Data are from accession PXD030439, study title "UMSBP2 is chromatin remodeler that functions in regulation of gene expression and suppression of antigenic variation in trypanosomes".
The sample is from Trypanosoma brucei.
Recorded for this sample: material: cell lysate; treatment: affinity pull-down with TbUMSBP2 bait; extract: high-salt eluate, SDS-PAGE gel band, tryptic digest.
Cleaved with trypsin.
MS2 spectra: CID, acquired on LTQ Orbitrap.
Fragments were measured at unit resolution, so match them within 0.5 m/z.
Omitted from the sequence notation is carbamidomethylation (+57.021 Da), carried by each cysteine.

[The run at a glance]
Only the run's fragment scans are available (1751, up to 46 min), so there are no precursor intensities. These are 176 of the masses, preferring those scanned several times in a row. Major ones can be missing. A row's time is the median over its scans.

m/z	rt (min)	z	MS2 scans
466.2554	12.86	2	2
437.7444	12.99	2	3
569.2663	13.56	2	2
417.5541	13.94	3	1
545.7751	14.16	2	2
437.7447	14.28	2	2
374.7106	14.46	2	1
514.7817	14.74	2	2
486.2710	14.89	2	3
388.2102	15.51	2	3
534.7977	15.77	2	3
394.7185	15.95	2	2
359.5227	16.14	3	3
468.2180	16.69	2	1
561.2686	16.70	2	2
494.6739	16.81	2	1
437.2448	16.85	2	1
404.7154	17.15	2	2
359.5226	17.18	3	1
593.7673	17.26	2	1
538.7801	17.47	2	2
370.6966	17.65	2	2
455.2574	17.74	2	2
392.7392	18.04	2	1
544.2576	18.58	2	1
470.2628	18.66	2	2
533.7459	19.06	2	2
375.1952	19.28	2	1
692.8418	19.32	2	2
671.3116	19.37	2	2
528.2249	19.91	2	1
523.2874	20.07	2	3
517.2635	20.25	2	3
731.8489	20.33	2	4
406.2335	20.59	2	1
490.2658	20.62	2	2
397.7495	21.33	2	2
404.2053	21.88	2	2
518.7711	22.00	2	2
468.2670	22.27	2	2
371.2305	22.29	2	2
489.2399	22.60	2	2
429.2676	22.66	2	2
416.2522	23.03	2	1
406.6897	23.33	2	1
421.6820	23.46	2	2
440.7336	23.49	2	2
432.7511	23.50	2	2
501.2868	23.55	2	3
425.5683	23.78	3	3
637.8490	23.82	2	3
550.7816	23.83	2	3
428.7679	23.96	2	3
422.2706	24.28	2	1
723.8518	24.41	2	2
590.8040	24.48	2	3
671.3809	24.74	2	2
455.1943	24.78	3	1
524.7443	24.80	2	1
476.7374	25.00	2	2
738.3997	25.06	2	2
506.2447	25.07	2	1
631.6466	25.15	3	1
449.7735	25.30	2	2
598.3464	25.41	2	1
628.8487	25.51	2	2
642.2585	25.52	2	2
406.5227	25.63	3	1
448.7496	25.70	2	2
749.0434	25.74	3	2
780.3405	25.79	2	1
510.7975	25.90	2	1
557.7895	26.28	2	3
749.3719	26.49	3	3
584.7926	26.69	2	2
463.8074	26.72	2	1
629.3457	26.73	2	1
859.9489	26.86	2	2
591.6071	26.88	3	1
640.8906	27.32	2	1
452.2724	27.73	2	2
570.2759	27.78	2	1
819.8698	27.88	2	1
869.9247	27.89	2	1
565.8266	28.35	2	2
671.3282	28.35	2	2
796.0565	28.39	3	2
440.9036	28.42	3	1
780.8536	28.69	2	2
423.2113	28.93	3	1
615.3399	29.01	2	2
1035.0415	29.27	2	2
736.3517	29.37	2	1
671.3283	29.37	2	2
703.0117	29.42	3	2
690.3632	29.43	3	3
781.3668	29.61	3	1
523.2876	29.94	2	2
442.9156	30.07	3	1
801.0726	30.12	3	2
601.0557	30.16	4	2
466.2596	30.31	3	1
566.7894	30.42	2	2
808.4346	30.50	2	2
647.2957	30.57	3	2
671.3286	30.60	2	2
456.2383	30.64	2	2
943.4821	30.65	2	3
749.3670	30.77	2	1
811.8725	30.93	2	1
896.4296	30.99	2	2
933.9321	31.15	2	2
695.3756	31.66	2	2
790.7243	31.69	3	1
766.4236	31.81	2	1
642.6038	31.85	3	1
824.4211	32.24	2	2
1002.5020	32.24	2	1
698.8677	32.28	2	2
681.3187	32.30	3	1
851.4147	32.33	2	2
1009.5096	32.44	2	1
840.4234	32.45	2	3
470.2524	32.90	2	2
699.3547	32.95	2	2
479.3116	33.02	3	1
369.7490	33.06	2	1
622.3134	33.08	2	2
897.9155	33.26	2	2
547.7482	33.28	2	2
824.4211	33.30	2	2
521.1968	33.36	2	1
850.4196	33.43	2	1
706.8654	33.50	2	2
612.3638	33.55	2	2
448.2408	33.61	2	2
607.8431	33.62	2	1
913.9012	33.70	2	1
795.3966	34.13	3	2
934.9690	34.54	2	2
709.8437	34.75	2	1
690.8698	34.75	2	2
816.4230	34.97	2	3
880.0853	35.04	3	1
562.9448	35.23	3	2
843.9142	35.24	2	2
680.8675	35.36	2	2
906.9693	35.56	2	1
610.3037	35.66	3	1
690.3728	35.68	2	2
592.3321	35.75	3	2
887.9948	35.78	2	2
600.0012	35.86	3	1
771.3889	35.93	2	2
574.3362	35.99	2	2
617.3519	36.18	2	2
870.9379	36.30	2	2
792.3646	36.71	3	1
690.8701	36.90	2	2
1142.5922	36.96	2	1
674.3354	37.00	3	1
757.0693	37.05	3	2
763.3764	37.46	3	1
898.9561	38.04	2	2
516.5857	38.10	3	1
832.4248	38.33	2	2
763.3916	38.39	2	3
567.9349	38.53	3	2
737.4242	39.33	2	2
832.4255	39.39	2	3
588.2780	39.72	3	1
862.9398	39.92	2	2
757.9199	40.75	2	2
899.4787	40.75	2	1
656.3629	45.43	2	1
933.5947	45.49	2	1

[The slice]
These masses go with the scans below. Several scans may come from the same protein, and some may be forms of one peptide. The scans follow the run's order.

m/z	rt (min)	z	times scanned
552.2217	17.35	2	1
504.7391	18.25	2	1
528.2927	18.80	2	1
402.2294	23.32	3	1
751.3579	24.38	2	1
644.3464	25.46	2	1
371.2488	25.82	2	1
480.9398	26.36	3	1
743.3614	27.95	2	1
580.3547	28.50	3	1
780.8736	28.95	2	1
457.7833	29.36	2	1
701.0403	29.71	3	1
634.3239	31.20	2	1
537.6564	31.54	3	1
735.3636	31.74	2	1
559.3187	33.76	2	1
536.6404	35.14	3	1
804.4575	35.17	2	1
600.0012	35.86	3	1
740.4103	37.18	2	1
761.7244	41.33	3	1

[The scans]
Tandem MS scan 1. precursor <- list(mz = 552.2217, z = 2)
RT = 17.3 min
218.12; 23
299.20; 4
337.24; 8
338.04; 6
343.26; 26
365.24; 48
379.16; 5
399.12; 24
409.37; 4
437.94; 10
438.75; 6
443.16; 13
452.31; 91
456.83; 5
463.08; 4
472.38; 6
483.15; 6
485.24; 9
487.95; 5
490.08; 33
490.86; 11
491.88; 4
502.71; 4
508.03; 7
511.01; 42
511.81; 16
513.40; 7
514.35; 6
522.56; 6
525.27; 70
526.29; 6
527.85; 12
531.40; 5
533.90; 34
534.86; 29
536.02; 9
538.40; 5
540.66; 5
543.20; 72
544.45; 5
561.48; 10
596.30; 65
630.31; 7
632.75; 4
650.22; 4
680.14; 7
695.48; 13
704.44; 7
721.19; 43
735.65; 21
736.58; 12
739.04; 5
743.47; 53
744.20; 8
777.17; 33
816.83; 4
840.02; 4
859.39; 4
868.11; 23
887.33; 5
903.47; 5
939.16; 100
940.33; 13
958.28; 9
Peak annotations: 218.12 -> y2; 365.24 -> y3; 525.27 -> y4; 596.30 -> y5; 743.47 -> y6; 903.47 -> y7; 452.31 -> y7++; 508.03 -> b4; 343.26 -> b3-H2O; 721.19 -> b6-H2O; 543.20 -> precursor-H2O++; 526.29 -> y4 isotope
Candidates:
1. EACM(+15.99)ACFAK (confidence 99%)
Protein: Dihydrolipoyl dehydrogenase (Q04933)

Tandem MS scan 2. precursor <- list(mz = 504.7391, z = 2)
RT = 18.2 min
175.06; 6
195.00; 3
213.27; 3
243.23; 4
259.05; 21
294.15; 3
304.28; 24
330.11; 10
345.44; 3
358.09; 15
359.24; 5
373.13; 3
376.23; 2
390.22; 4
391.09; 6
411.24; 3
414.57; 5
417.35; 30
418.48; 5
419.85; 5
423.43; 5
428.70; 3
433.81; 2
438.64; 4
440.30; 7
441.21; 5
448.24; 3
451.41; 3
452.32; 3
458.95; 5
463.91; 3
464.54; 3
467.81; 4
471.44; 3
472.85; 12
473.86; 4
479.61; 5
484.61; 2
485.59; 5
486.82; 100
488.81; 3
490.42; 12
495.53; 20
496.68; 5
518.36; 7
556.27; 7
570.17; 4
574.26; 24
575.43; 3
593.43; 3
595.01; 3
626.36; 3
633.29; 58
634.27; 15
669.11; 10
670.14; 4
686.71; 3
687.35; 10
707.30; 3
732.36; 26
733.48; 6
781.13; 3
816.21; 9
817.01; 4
Peak annotations: 175.06 -> y1; 304.28 -> y2; 417.35 -> y3; 518.36 -> y4; 633.29 -> y5; 732.36 -> y6; 376.23 -> b3; 259.05 -> b2-H2O; 358.09 -> b3-H2O; 574.26 -> b5-H2O; 687.35 -> b6-H2O; 816.21 -> b7-H2O; 495.53 -> precursor-H2O++; 359.24 -> b3-H2O isotope; 418.48 -> y3 isotope; 575.43 -> b5-H2O isotope; 634.27 -> y5 isotope; 733.48 -> y6 isotope; 817.01 -> b7-H2O isotope
Candidates:
1. EM(+15.99)VDTLER (confidence 99%)
Protein: ATP-dependent 6-phosphofructokinase (pfk, O15648)

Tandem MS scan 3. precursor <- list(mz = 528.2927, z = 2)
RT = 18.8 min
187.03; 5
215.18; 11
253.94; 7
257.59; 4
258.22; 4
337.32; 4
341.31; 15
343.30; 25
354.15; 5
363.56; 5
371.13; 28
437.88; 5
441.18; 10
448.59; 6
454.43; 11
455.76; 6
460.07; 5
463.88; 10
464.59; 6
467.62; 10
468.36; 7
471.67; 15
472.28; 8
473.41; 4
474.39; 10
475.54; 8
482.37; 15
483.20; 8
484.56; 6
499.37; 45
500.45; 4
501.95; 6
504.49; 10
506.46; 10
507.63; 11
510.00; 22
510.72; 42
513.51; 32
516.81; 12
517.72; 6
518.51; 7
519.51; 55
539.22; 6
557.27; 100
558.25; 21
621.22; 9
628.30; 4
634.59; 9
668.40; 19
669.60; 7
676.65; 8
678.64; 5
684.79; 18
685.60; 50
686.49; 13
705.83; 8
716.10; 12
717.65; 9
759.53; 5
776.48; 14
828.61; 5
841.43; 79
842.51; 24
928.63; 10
Peak annotations: 460.07 -> y4; 557.27 -> y5; 685.60 -> y6; 841.43 -> y8; 471.67 -> y9++; 215.18 -> b2; 371.13 -> b4; 499.37 -> b5; 258.22 -> y2-H2O; 539.22 -> y5-H2O; 668.40 -> y6-NH3; 482.37 -> b5-NH3; 187.03 -> a2; 343.30 -> a4 or y6++; 519.51 -> precursor-H2O++; 500.45 -> b5 isotope; 558.25 -> y5 isotope; 669.60 -> y6-NH3 isotope; 686.49 -> y6 isotope; 842.51 -> y8 isotope
Candidates:
1. ITGVQPPSEK (confidence 99%)
Protein: T-complex protein 1 subunit delta (Tb10.70.7050, Q38CD4)

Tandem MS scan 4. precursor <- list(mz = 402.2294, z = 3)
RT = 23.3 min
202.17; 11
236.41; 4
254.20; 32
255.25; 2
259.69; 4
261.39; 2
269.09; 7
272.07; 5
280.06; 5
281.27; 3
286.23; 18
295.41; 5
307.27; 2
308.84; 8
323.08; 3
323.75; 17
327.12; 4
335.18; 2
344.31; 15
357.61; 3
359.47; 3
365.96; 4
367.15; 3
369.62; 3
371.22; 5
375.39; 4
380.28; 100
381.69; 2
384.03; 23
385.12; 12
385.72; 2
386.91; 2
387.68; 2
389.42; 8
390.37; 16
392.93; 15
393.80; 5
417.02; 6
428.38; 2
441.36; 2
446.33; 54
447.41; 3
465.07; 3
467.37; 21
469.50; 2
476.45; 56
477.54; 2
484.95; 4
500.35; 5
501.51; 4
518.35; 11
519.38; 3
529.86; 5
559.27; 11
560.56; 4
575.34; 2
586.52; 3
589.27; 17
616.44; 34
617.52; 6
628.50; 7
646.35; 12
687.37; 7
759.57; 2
Peak annotations: 446.33 -> y4; 559.27 -> y5; 616.44 -> y6; 687.37 -> y7; 344.31 -> y7++; 476.45 -> y9++; 254.20 -> b2; 518.35 -> b4; 589.27 -> b5; 646.35 -> b6; 323.75 -> b6++; 759.57 -> b7; 380.28 -> b7++; 467.37 -> y9-H2O++; 286.23 -> b5-H2O++; 447.41 -> y4 isotope; 519.38 -> b4 isotope; 617.52 -> y6 isotope
Candidates:
1. RPYTAGLGLEK (confidence 99%)
Protein: Dihydrolipoyl dehydrogenase (Q04933)

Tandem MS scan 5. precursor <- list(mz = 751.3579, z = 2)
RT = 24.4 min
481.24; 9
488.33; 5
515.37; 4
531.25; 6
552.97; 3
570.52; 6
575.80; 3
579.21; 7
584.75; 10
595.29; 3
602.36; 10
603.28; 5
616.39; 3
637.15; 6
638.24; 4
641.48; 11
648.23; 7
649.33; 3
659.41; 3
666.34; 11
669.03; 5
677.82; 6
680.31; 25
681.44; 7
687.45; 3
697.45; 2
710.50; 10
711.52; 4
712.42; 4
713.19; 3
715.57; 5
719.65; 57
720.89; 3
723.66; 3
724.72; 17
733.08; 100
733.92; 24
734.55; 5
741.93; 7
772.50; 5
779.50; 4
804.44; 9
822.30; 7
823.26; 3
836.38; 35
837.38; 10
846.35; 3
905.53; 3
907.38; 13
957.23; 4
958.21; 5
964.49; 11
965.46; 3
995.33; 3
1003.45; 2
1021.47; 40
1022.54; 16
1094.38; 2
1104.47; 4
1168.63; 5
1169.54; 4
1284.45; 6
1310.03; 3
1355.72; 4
Peak annotations: 579.21 -> y5; 680.31 -> y6; 779.50 -> y7; 836.38 -> y8; 907.38 -> y9; 964.49 -> y10; 1021.47 -> y11; 584.75 -> y12++; 641.48 -> y13++; 481.24 -> b4; 595.29 -> b6; 666.34 -> b7; 822.30 -> b9; 1284.45 -> b13; 1003.45 -> y11-H2O; 648.23 -> b7-H2O; 804.44 -> b9-H2O; 649.33 -> b7-H2O isotope; 681.44 -> y6 isotope; 823.26 -> b9 isotope; 837.38 -> y8 isotope; 965.46 -> y10 isotope; 1022.54 -> y11 isotope
Candidates:
1. YGLM(+15.99)GGAGVTM(+15.99)DVAK (confidence 99%)
Protein: Dihydrolipoyl dehydrogenase (Q04933)

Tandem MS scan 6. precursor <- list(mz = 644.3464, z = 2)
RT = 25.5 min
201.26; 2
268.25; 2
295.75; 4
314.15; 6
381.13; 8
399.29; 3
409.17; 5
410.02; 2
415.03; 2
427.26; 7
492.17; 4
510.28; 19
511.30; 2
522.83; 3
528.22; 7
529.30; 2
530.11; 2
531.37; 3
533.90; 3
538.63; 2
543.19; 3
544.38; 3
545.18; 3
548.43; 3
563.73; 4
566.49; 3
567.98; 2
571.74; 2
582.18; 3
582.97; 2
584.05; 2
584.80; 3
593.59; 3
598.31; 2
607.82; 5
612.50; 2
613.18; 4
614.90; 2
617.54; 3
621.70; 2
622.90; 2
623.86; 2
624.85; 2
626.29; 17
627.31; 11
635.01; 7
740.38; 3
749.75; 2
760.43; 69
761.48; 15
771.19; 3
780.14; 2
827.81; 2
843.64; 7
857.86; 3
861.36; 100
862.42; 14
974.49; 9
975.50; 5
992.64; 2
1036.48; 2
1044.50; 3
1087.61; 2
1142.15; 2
Peak annotations: 548.43 -> y6; 760.43 -> y8; 861.36 -> y9; 974.49 -> y10; 1087.61 -> y11; 544.38 -> y11++; 314.15 -> b3; 427.26 -> b4; 528.22 -> b5; 740.38 -> b7; 409.17 -> b4-H2O; 510.28 -> b5-H2O; 1036.48 -> b11-H2O; 399.29 -> a4; 410.02 -> b4-H2O isotope; 511.30 -> b5-H2O isotope; 529.30 -> b5 isotope; 761.48 -> y8 isotope; 862.42 -> y9 isotope; 975.50 -> y10 isotope
Candidates:
1. EALITPDGGSLSK (confidence 90%)
Protein: histidine--tRNA ligase (Tb06.4M18.280, Q584V0)

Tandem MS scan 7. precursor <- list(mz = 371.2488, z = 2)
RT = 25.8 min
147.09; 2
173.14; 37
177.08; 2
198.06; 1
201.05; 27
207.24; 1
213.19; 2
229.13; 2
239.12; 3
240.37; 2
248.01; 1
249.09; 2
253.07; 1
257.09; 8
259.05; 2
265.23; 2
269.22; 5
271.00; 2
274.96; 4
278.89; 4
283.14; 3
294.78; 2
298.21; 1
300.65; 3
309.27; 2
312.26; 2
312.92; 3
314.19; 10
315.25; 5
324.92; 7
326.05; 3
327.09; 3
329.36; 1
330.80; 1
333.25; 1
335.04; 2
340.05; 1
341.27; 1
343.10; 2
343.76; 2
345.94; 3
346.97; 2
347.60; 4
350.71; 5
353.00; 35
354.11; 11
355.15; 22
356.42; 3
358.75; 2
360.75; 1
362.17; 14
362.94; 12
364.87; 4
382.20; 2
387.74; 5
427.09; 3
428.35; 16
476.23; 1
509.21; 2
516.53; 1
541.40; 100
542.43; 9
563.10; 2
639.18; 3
Peak annotations: -
Candidates: no confident match

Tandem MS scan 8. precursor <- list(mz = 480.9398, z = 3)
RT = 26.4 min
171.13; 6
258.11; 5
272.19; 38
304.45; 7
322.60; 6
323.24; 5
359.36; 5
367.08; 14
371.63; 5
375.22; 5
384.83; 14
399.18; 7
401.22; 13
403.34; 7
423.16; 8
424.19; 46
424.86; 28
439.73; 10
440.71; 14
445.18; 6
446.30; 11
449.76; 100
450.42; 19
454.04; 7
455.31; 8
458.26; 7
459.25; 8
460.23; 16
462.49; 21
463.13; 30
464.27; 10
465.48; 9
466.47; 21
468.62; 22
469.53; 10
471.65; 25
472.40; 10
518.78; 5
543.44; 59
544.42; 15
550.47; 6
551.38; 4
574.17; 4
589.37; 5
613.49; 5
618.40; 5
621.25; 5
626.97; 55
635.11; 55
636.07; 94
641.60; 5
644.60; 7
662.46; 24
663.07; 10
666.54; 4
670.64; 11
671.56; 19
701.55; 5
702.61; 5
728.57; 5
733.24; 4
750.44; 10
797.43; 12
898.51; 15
Peak annotations: 359.36 -> y3; 446.30 -> y4; 543.44 -> y5; 272.19 -> y5++; 636.07 -> y11++; 424.19 -> y11+++; 671.56 -> y12++; 171.13 -> b2; 666.54 -> b6; 797.43 -> b7; 399.18 -> b7++; 898.51 -> b8; 449.76 -> b8++; 626.97 -> y11-H2O++; 662.46 -> y12-H2O++; 589.37 -> b11-H2O++; 544.42 -> y5 isotope
Candidates:
1. VALRPEMTPSLAR (confidence 99%)
Protein: histidine--tRNA ligase (Tb06.4M18.280, Q584V0)

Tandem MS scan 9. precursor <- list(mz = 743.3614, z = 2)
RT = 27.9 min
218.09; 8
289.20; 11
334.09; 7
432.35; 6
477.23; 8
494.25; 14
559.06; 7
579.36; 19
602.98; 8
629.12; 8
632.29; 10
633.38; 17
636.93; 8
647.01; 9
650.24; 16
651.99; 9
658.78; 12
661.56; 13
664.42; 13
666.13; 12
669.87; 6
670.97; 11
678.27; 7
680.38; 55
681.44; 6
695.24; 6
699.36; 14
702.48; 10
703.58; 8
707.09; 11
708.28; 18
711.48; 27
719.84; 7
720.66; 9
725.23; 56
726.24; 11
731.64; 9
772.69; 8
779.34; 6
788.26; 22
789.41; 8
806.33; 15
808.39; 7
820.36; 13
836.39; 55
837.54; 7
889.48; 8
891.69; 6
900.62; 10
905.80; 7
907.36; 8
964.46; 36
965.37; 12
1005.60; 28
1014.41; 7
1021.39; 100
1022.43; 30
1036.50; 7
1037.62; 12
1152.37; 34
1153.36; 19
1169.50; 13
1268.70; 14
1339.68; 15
Against scan 5, the neutral mass is about 15.99 Da lighter. Shared peaks include that scan's y6, y7, y8, y10 and y11. Shifted by that mass, divided by the ion's charge: that scan's b7 to 650.24, b9 to 806.33, b13 to 1268.70, y13++ to 633.38.
Peak annotations: 218.09 -> y2; 432.35 -> y4; 680.38 -> y6; 779.34 -> y7; 836.39 -> y8; 964.46 -> y10; 1021.39 -> y11; 1152.37 -> y12; 633.38 -> y13++; 334.09 -> b3; 650.24 -> b7; 707.09 -> b8; 806.33 -> b9; 1169.50 -> b12; 1268.70 -> b13; 1339.68 -> b14; 632.29 -> b7-H2O; 788.26 -> b9-H2O; 1036.50 -> b11-H2O; 494.25 -> a5; 579.36 -> y5 or b6; 907.36 -> y9 or b10; 681.44 -> y6 isotope; 789.41 -> b9-H2O isotope; 837.54 -> y8 isotope; 965.37 -> y10 isotope; 1022.43 -> y11 isotope; 1153.36 -> y12 isotope
Candidates:
1. YGLMGGAGVTM(+15.99)DVAK (confidence 99%)
Protein: Dihydrolipoyl dehydrogenase (Q04933)

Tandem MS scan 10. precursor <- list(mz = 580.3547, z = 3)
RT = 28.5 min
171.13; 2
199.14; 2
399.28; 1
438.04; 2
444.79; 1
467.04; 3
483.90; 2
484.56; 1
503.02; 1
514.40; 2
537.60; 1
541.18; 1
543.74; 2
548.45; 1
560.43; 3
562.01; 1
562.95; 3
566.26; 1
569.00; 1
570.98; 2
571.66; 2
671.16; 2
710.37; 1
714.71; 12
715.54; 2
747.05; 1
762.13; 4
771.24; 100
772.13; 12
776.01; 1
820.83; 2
Peak annotations: 671.16 -> y13++; 714.71 -> y14++; 771.24 -> y15++; 514.40 -> y15+++; 762.13 -> y15-H2O++
Candidates:
1. VVLSSTGALALQQVPKK (confidence 90%)
Protein: Dihydrolipoyl dehydrogenase (Q04933)

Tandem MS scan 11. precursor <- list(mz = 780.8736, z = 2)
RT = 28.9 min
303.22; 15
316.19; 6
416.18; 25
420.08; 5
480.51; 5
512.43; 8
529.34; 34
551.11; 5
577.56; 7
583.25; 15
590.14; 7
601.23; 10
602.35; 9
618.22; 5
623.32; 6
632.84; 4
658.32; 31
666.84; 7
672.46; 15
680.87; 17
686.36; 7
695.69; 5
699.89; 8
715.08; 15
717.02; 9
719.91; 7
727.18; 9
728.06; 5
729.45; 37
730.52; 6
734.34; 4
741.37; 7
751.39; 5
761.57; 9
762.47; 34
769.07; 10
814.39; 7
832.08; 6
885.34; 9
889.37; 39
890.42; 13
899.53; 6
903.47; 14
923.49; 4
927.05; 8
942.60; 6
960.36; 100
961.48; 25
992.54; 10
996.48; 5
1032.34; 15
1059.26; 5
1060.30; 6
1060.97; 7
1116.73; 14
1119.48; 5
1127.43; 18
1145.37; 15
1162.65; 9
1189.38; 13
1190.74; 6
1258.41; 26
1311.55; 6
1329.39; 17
Peak annotations: 303.22 -> y3; 416.18 -> y4; 529.34 -> y5; 658.32 -> y6; 729.45 -> y7; 889.37 -> y8; 960.36 -> y9; 1116.73 -> y11; 623.32 -> y12++; 680.87 -> y13++; 316.19 -> b3; 601.23 -> b6; 832.08 -> b8; 903.47 -> b9; 1032.34 -> b10; 1145.37 -> b11; 1258.41 -> b12; 1329.39 -> b13; 583.25 -> b6-H2O; 814.39 -> b8-H2O; 885.34 -> b9-H2O; 1127.43 -> b11-H2O; 1311.55 -> b13-H2O; 730.52 -> y7 isotope; 890.42 -> y8 isotope; 961.48 -> y9 isotope
Candidates:
1. AEDEGVACAEILAGR (confidence 99%)
Protein: Dihydrolipoyl dehydrogenase (Q04933)

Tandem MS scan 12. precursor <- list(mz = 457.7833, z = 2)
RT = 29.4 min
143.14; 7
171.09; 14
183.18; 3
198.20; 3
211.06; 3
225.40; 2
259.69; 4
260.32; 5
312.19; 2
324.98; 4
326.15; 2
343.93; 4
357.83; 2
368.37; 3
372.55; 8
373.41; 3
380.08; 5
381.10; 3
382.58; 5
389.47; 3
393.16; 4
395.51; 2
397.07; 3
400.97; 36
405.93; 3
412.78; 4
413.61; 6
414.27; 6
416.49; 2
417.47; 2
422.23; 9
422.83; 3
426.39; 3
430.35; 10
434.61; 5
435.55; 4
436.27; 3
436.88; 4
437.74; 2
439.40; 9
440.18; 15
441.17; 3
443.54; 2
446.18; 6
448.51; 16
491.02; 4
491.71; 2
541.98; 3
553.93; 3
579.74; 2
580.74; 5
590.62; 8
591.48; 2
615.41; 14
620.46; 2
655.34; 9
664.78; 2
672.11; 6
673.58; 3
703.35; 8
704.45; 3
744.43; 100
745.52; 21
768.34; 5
Peak annotations: 260.32 -> y2; 615.41 -> y5; 744.43 -> y6; 422.23 -> y7++; 171.09 -> b2; 655.34 -> b6; 768.34 -> b7; 143.14 -> a2; 448.51 -> precursor-H2O++; 745.52 -> y6 isotope
Candidates:
1. AVEELLLK (confidence 98%)
Protein: T-complex protein 1 subunit delta (Tb10.70.7050, Q38CD4)

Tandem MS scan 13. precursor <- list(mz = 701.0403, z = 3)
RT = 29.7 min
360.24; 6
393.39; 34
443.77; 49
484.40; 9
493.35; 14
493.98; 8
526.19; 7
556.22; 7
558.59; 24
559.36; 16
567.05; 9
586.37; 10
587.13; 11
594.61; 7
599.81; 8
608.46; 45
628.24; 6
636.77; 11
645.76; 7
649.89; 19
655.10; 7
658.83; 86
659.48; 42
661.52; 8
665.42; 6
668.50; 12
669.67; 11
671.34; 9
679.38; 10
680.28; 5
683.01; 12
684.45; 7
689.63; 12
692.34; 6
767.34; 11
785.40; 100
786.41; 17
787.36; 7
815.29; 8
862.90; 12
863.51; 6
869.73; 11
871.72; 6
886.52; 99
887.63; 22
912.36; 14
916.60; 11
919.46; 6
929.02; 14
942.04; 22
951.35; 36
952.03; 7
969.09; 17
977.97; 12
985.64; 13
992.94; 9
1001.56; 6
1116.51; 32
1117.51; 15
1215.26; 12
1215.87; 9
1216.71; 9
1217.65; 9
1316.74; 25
Peak annotations: 360.24 -> y3; 785.40 -> y7; 393.39 -> y7++; 886.52 -> y8; 443.77 -> y8++; 985.64 -> y9; 493.35 -> y9++; 567.05 -> y10++; 869.73 -> y16++; 951.35 -> y17++; 1001.56 -> y18++; 912.36 -> b8; 1116.51 -> b10; 608.46 -> b11++; 1316.74 -> b12; 658.83 -> b12++; 871.72 -> b16++; 977.97 -> b18++; 556.22 -> y5-H2O; 671.34 -> y6-NH3; 767.34 -> y7-H2O; 484.40 -> y9-H2O++; 586.37 -> y11-H2O++; 942.04 -> y17-H2O++; 649.89 -> b12-H2O++; 919.46 -> b17-H2O++; 558.59 -> b10++ or y10-NH3++; 786.41 -> y7 isotope; 887.63 -> y8 isotope; 1117.51 -> b10 isotope
Candidates:
1. VTYYKGEAGFVTPNTLNVK (confidence 99%)
Protein: Dihydrolipoyl dehydrogenase (Q04933)

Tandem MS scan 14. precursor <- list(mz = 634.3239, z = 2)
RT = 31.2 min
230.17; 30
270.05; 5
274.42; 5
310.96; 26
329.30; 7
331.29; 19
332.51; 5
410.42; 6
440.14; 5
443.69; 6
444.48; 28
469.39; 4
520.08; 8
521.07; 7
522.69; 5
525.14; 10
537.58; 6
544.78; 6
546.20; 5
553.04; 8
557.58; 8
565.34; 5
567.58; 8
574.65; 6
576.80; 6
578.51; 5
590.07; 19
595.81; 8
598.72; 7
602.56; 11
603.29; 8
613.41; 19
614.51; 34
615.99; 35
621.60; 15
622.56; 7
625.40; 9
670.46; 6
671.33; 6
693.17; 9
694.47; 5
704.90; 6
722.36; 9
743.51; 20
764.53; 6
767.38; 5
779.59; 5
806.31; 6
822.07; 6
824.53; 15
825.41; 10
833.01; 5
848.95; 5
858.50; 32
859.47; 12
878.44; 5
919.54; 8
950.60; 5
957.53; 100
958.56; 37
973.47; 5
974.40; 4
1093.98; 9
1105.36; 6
Peak annotations: 274.42 -> y2; 331.29 -> y3; 444.48 -> y4; 557.58 -> y5; 614.51 -> y6; 743.51 -> y7; 858.50 -> y8; 957.53 -> y9; 553.04 -> y10++; 310.96 -> b2; 410.42 -> b3; 525.14 -> b4; 824.53 -> b7; 693.17 -> b6-H2O; 806.31 -> b7-H2O; 919.54 -> b8-H2O; 625.40 -> precursor-H2O++; 825.41 -> b7 isotope; 859.47 -> y8 isotope; 958.56 -> y9 isotope
Candidates:
1. YM(+15.99)VDEGILGVR (confidence 99%)
Protein: T-complex protein 1 subunit alpha (Tb11.01.8510, Q381B0)

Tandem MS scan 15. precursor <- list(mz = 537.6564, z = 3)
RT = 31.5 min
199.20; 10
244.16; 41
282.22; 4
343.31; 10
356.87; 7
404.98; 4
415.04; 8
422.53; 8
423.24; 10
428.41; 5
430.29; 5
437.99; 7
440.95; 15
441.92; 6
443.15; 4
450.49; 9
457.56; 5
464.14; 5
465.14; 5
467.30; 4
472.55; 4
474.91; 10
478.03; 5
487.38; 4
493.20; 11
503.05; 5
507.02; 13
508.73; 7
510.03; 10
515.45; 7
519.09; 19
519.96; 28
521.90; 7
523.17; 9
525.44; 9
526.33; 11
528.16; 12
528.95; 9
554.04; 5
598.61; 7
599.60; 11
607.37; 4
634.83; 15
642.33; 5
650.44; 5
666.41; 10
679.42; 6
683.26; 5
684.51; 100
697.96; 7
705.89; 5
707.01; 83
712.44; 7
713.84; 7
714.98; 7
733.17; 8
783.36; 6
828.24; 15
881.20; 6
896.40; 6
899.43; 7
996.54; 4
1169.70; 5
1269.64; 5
Peak annotations: 244.16 -> y2; 343.31 -> y3; 599.60 -> y5; 712.44 -> y6; 356.87 -> y6++; 650.44 -> y13++; 707.01 -> y14++; 199.20 -> b2; 415.04 -> b9++; 899.43 -> b10; 450.49 -> b10++; 507.02 -> b11++; 634.83 -> b13++; 684.51 -> b14++; 733.17 -> b15++
Candidates:
1. VVLSSTGALALQQVPK (confidence 99%)
Protein: Dihydrolipoyl dehydrogenase (Q04933)

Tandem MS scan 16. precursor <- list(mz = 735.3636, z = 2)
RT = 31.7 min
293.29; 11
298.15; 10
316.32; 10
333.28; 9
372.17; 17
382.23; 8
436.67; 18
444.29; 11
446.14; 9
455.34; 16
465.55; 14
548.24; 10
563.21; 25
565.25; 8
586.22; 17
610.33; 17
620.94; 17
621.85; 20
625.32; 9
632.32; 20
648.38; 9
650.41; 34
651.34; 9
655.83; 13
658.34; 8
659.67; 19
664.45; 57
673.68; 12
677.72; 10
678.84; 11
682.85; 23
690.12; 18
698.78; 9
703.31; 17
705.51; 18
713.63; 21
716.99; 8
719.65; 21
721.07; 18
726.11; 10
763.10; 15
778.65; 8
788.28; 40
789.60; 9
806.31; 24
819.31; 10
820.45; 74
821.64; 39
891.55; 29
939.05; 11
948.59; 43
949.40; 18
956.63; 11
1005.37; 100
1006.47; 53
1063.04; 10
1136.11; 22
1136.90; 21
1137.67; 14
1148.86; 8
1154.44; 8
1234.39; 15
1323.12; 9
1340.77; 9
Against scan 9, the neutral mass is about 16.00 Da lighter. The peaks in common include that scan's b7 and b9. Shifted by that mass, divided by the ion's charge: scan 9's y6 to 664.45, y8 to 820.45, y10 to 948.59, y11 to 1005.37, y13++ to 625.32.
Peak annotations: 563.21 -> y5; 664.45 -> y6; 382.23 -> y7++; 820.45 -> y8; 891.55 -> y9; 948.59 -> y10; 1005.37 -> y11; 625.32 -> y13++; 650.41 -> b7; 806.31 -> b9; 316.32 -> b3-H2O; 632.32 -> b7-H2O; 651.34 -> b7 isotope; 821.64 -> y8 isotope; 949.40 -> y10 isotope; 1006.47 -> y11 isotope
Candidates:
1. YGLMGGAGVTMDVAK (confidence 99%)
Protein: Dihydrolipoyl dehydrogenase (Q04933)

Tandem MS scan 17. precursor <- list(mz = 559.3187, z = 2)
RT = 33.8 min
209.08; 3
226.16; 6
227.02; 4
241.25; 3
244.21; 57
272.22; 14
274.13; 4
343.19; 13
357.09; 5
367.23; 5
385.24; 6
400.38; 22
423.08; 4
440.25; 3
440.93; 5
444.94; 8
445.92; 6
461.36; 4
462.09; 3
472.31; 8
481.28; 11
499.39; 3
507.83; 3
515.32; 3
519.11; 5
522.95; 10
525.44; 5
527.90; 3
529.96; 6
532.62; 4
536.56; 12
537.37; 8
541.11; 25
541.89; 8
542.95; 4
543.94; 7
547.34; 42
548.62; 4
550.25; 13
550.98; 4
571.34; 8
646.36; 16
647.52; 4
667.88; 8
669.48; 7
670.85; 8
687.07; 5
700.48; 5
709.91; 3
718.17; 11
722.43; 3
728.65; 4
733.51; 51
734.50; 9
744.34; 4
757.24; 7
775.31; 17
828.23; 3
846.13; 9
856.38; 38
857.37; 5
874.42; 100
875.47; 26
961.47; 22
Peak annotations: 244.21 -> y2; 343.19 -> y3; 400.38 -> y4; 547.34 -> y5; 646.36 -> y6; 733.51 -> y7; 961.47 -> y9; 481.28 -> y9++; 272.22 -> b3; 385.24 -> b4; 571.34 -> b6; 718.17 -> b7; 775.31 -> b8; 874.42 -> b9; 226.16 -> y2-H2O; 700.48 -> b7-H2O; 856.38 -> b9-H2O; 357.09 -> a4; 550.25 -> precursor-H2O++; 647.52 -> y6 isotope; 734.50 -> y7 isotope; 857.37 -> b9-H2O isotope; 875.47 -> b9 isotope
Candidates:
1. GVDISVFGVPK (confidence 99%)
Protein: ATP-dependent 6-phosphofructokinase (pfk, O15648)

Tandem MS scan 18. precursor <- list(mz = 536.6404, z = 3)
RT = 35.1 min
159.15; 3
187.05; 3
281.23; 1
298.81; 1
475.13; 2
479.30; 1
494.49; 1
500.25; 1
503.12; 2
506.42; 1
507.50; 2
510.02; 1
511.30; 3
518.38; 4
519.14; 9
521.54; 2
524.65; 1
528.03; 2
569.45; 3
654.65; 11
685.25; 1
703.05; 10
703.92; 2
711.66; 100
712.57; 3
Peak annotations: 519.14 -> y9++; 569.45 -> y10++; 654.65 -> y12++; 711.66 -> y13++; 187.05 -> b2; 159.15 -> a2
Candidates:
1. SVNGLTSGVEYLLKK (confidence 90%)
Protein: Dihydrolipoyl dehydrogenase (Q04933)

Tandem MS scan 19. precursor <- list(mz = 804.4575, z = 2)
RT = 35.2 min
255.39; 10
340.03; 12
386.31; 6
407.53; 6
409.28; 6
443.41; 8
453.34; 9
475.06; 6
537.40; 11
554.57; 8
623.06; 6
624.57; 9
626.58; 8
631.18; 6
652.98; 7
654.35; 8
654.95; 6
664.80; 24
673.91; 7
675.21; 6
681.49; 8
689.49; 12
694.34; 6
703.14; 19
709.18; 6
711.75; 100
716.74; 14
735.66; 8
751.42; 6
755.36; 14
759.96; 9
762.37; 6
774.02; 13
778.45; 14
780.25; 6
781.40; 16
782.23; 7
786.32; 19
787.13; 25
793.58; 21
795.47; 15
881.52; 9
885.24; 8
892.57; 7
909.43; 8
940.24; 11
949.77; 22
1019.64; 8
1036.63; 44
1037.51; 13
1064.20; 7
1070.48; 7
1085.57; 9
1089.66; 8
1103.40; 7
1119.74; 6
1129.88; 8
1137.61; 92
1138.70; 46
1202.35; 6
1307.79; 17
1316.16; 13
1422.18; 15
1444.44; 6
Peak annotations: 664.80 -> y5; 793.58 -> y6; 892.57 -> y7; 949.77 -> y8; 1036.63 -> y9; 1137.61 -> y10; 1307.79 -> y12; 1422.18 -> y13; 711.75 -> y13++; 1019.64 -> y9-NH3; 1119.74 -> y10-H2O; 453.34 -> b5-H2O; 554.57 -> b6-H2O; 1089.66 -> b11-H2O; 443.41 -> a5; 795.47 -> precursor-H2O++; 1037.51 -> y9 isotope; 1138.70 -> y10 isotope
Candidates:
1. SVNGLTSGVEYLLKK (confidence 99%)
Protein: Dihydrolipoyl dehydrogenase (Q04933)

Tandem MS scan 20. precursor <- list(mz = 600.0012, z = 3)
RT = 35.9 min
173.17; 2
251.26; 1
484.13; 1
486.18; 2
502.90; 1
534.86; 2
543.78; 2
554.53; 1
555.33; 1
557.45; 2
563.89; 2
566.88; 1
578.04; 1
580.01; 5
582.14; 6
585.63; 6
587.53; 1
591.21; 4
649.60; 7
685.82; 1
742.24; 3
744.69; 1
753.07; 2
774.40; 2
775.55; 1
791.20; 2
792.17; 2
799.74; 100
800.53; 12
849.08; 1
Peak annotations: 649.60 -> y11++; 742.24 -> y13++; 799.74 -> y14++
Candidates:
1. TVDNAALLAEIDQLRR (confidence 90%)
Protein: histidine--tRNA ligase (Tb06.4M18.280, Q584V0)

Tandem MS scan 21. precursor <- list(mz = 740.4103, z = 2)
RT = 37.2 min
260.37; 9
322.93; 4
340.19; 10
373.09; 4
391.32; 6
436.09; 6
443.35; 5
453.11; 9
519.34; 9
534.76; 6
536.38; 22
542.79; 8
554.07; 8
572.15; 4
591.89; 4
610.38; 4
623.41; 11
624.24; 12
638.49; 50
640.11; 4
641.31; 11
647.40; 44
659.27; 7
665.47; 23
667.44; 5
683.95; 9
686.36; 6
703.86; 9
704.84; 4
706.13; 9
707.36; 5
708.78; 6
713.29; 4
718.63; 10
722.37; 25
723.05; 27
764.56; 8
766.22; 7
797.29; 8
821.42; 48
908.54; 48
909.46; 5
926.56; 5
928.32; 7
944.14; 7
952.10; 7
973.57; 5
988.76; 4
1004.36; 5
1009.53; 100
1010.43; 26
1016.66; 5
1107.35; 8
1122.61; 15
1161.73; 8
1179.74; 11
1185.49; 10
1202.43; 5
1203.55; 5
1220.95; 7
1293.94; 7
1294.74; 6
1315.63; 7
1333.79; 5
Against scan 19, the neutral mass is about 128.09 Da lighter. Shifted by that mass: that scan's y5 to 536.38 (y4 here), y6 to 665.47 (y5 here), y7 to 764.56 (y6 here), y8 to 821.42 (y7 here), y9 to 908.54 (y8 here).
Peak annotations: 260.37 -> y2; 536.38 -> y4; 665.47 -> y5; 764.56 -> y6; 821.42 -> y7; 908.54 -> y8; 1009.53 -> y9; 1122.61 -> y10; 1179.74 -> y11; 647.40 -> y12++; 572.15 -> b6; 659.27 -> b7; 1107.35 -> b11; 1333.79 -> b13; 519.34 -> y4-NH3; 1161.73 -> y11-H2O; 638.49 -> y12-H2O++; 340.19 -> b4-H2O; 453.11 -> b5-H2O; 641.31 -> b7-H2O; 797.29 -> b9-H2O; 926.56 -> b10-H2O; 1203.55 -> b12-NH3; 1315.63 -> b13-H2O; 443.35 -> a5; 909.46 -> y8 isotope; 1010.43 -> y9 isotope
Candidates:
1. SVNGLTSGVEYLLK (confidence 99%)
Protein: Dihydrolipoyl dehydrogenase (Q04933)

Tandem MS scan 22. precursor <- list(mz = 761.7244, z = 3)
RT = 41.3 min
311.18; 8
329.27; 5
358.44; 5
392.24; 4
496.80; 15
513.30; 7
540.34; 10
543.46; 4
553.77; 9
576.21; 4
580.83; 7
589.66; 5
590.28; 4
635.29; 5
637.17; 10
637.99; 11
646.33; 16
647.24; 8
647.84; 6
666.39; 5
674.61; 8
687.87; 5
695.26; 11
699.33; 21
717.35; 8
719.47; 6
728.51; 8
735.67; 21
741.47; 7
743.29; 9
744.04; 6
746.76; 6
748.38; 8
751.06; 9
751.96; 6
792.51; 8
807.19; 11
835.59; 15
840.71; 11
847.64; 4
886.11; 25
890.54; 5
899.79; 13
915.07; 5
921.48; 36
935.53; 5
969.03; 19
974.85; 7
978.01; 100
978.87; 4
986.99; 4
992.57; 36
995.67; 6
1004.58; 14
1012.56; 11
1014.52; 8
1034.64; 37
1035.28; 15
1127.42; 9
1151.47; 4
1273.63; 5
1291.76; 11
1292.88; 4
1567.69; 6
Peak annotations: 635.29 -> y5; 748.38 -> y6; 992.57 -> y8; 496.80 -> y8++; 687.87 -> y12++; 807.19 -> y14++; 835.59 -> y15++; 886.11 -> y16++; 921.48 -> y17++; 978.01 -> y18++; 1034.64 -> y19++; 329.27 -> b3; 513.30 -> b5; 1291.76 -> b13; 646.33 -> b13++; 695.26 -> b14++; 1004.58 -> b19++; 969.03 -> y18-H2O++; 311.18 -> b3-H2O; 741.47 -> b8-NH3; 1273.63 -> b13-H2O; 995.67 -> b19-H2O++; 1292.88 -> b13 isotope
Candidates:
1. NTIIATGSEPTALPFLPFDEK plus a sodium ion in place of a proton (+21.982 Da), site not determined (confidence 90%)
Protein: Dihydrolipoyl dehydrogenase (Q04933)

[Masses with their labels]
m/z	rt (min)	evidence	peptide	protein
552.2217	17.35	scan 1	EACM(+15.99)ACFAK	Dihydrolipoyl dehydrogenase (Q04933)
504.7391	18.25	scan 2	EM(+15.99)VDTLER	pfk
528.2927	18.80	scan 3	ITGVQPPSEK	T-complex protein 1 subunit delta (Q38CD4)
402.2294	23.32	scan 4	RPYTAGLGLEK	Dihydrolipoyl dehydrogenase (Q04933)
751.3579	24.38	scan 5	YGLM(+15.99)GGAGVTM(+15.99)DVAK	Dihydrolipoyl dehydrogenase (Q04933)
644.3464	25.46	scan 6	EALITPDGGSLSK	Tb06.4M18.280
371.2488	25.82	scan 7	unlabelled	-
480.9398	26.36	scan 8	VALRPEMTPSLAR	Tb06.4M18.280
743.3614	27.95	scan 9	YGLMGGAGVTM(+15.99)DVAK	Dihydrolipoyl dehydrogenase (Q04933)
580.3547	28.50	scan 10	VVLSSTGALALQQVPKK	Dihydrolipoyl dehydrogenase (Q04933)
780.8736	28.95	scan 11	AEDEGVACAEILAGR	Dihydrolipoyl dehydrogenase (Q04933)
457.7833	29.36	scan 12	AVEELLLK	T-complex protein 1 subunit delta (Q38CD4)
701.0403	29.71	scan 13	VTYYKGEAGFVTPNTLNVK	Dihydrolipoyl dehydrogenase (Q04933)
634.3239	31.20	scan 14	YM(+15.99)VDEGILGVR	T-complex protein 1 subunit alpha (Q381B0)
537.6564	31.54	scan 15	VVLSSTGALALQQVPK	Dihydrolipoyl dehydrogenase (Q04933)
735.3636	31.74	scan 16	YGLMGGAGVTMDVAK	Dihydrolipoyl dehydrogenase (Q04933)
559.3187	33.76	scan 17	GVDISVFGVPK	pfk
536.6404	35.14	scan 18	SVNGLTSGVEYLLKK	Dihydrolipoyl dehydrogenase (Q04933)
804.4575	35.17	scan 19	SVNGLTSGVEYLLKK	Dihydrolipoyl dehydrogenase (Q04933)
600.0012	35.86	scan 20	TVDNAALLAEIDQLRR	Tb06.4M18.280
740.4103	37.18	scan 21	SVNGLTSGVEYLLK	Dihydrolipoyl dehydrogenase (Q04933)
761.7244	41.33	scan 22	NTIIATGSEPTALPFLPFDEK plus a sodium ion in place of a proton (+21.982 Da), site not determined	Dihydrolipoyl dehydrogenase (Q04933)

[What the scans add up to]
- Scans 1, 4, 5, 9, 10, 11, 13, 15, 16, 18, 19, 21 and 22: 10 peptides of Dihydrolipoyl dehydrogenase (Q04933). These scans cover residues 78-92, 100-114, 117-135, 148-185, 286-296, 337-351 and 467-475 of its 479 residues.
- Scans 2 and 17: 2 peptides of ATP-dependent 6-phosphofructokinase (pfk, O15648). These scans cover residues 180-187 and 216-226 of its 487 residues.
- Scans 3 and 12: 2 peptides of T-complex protein 1 subunit delta (Tb10.70.7050, Q38CD4). These scans cover residues 105-112 and 362-371 of its 536 residues.
- Scans 6, 8 and 20: 3 peptides of histidine--tRNA ligase (Tb06.4M18.280, Q584V0). These scans cover residues 4-19, 25-37 and 120-132 of its 477 residues.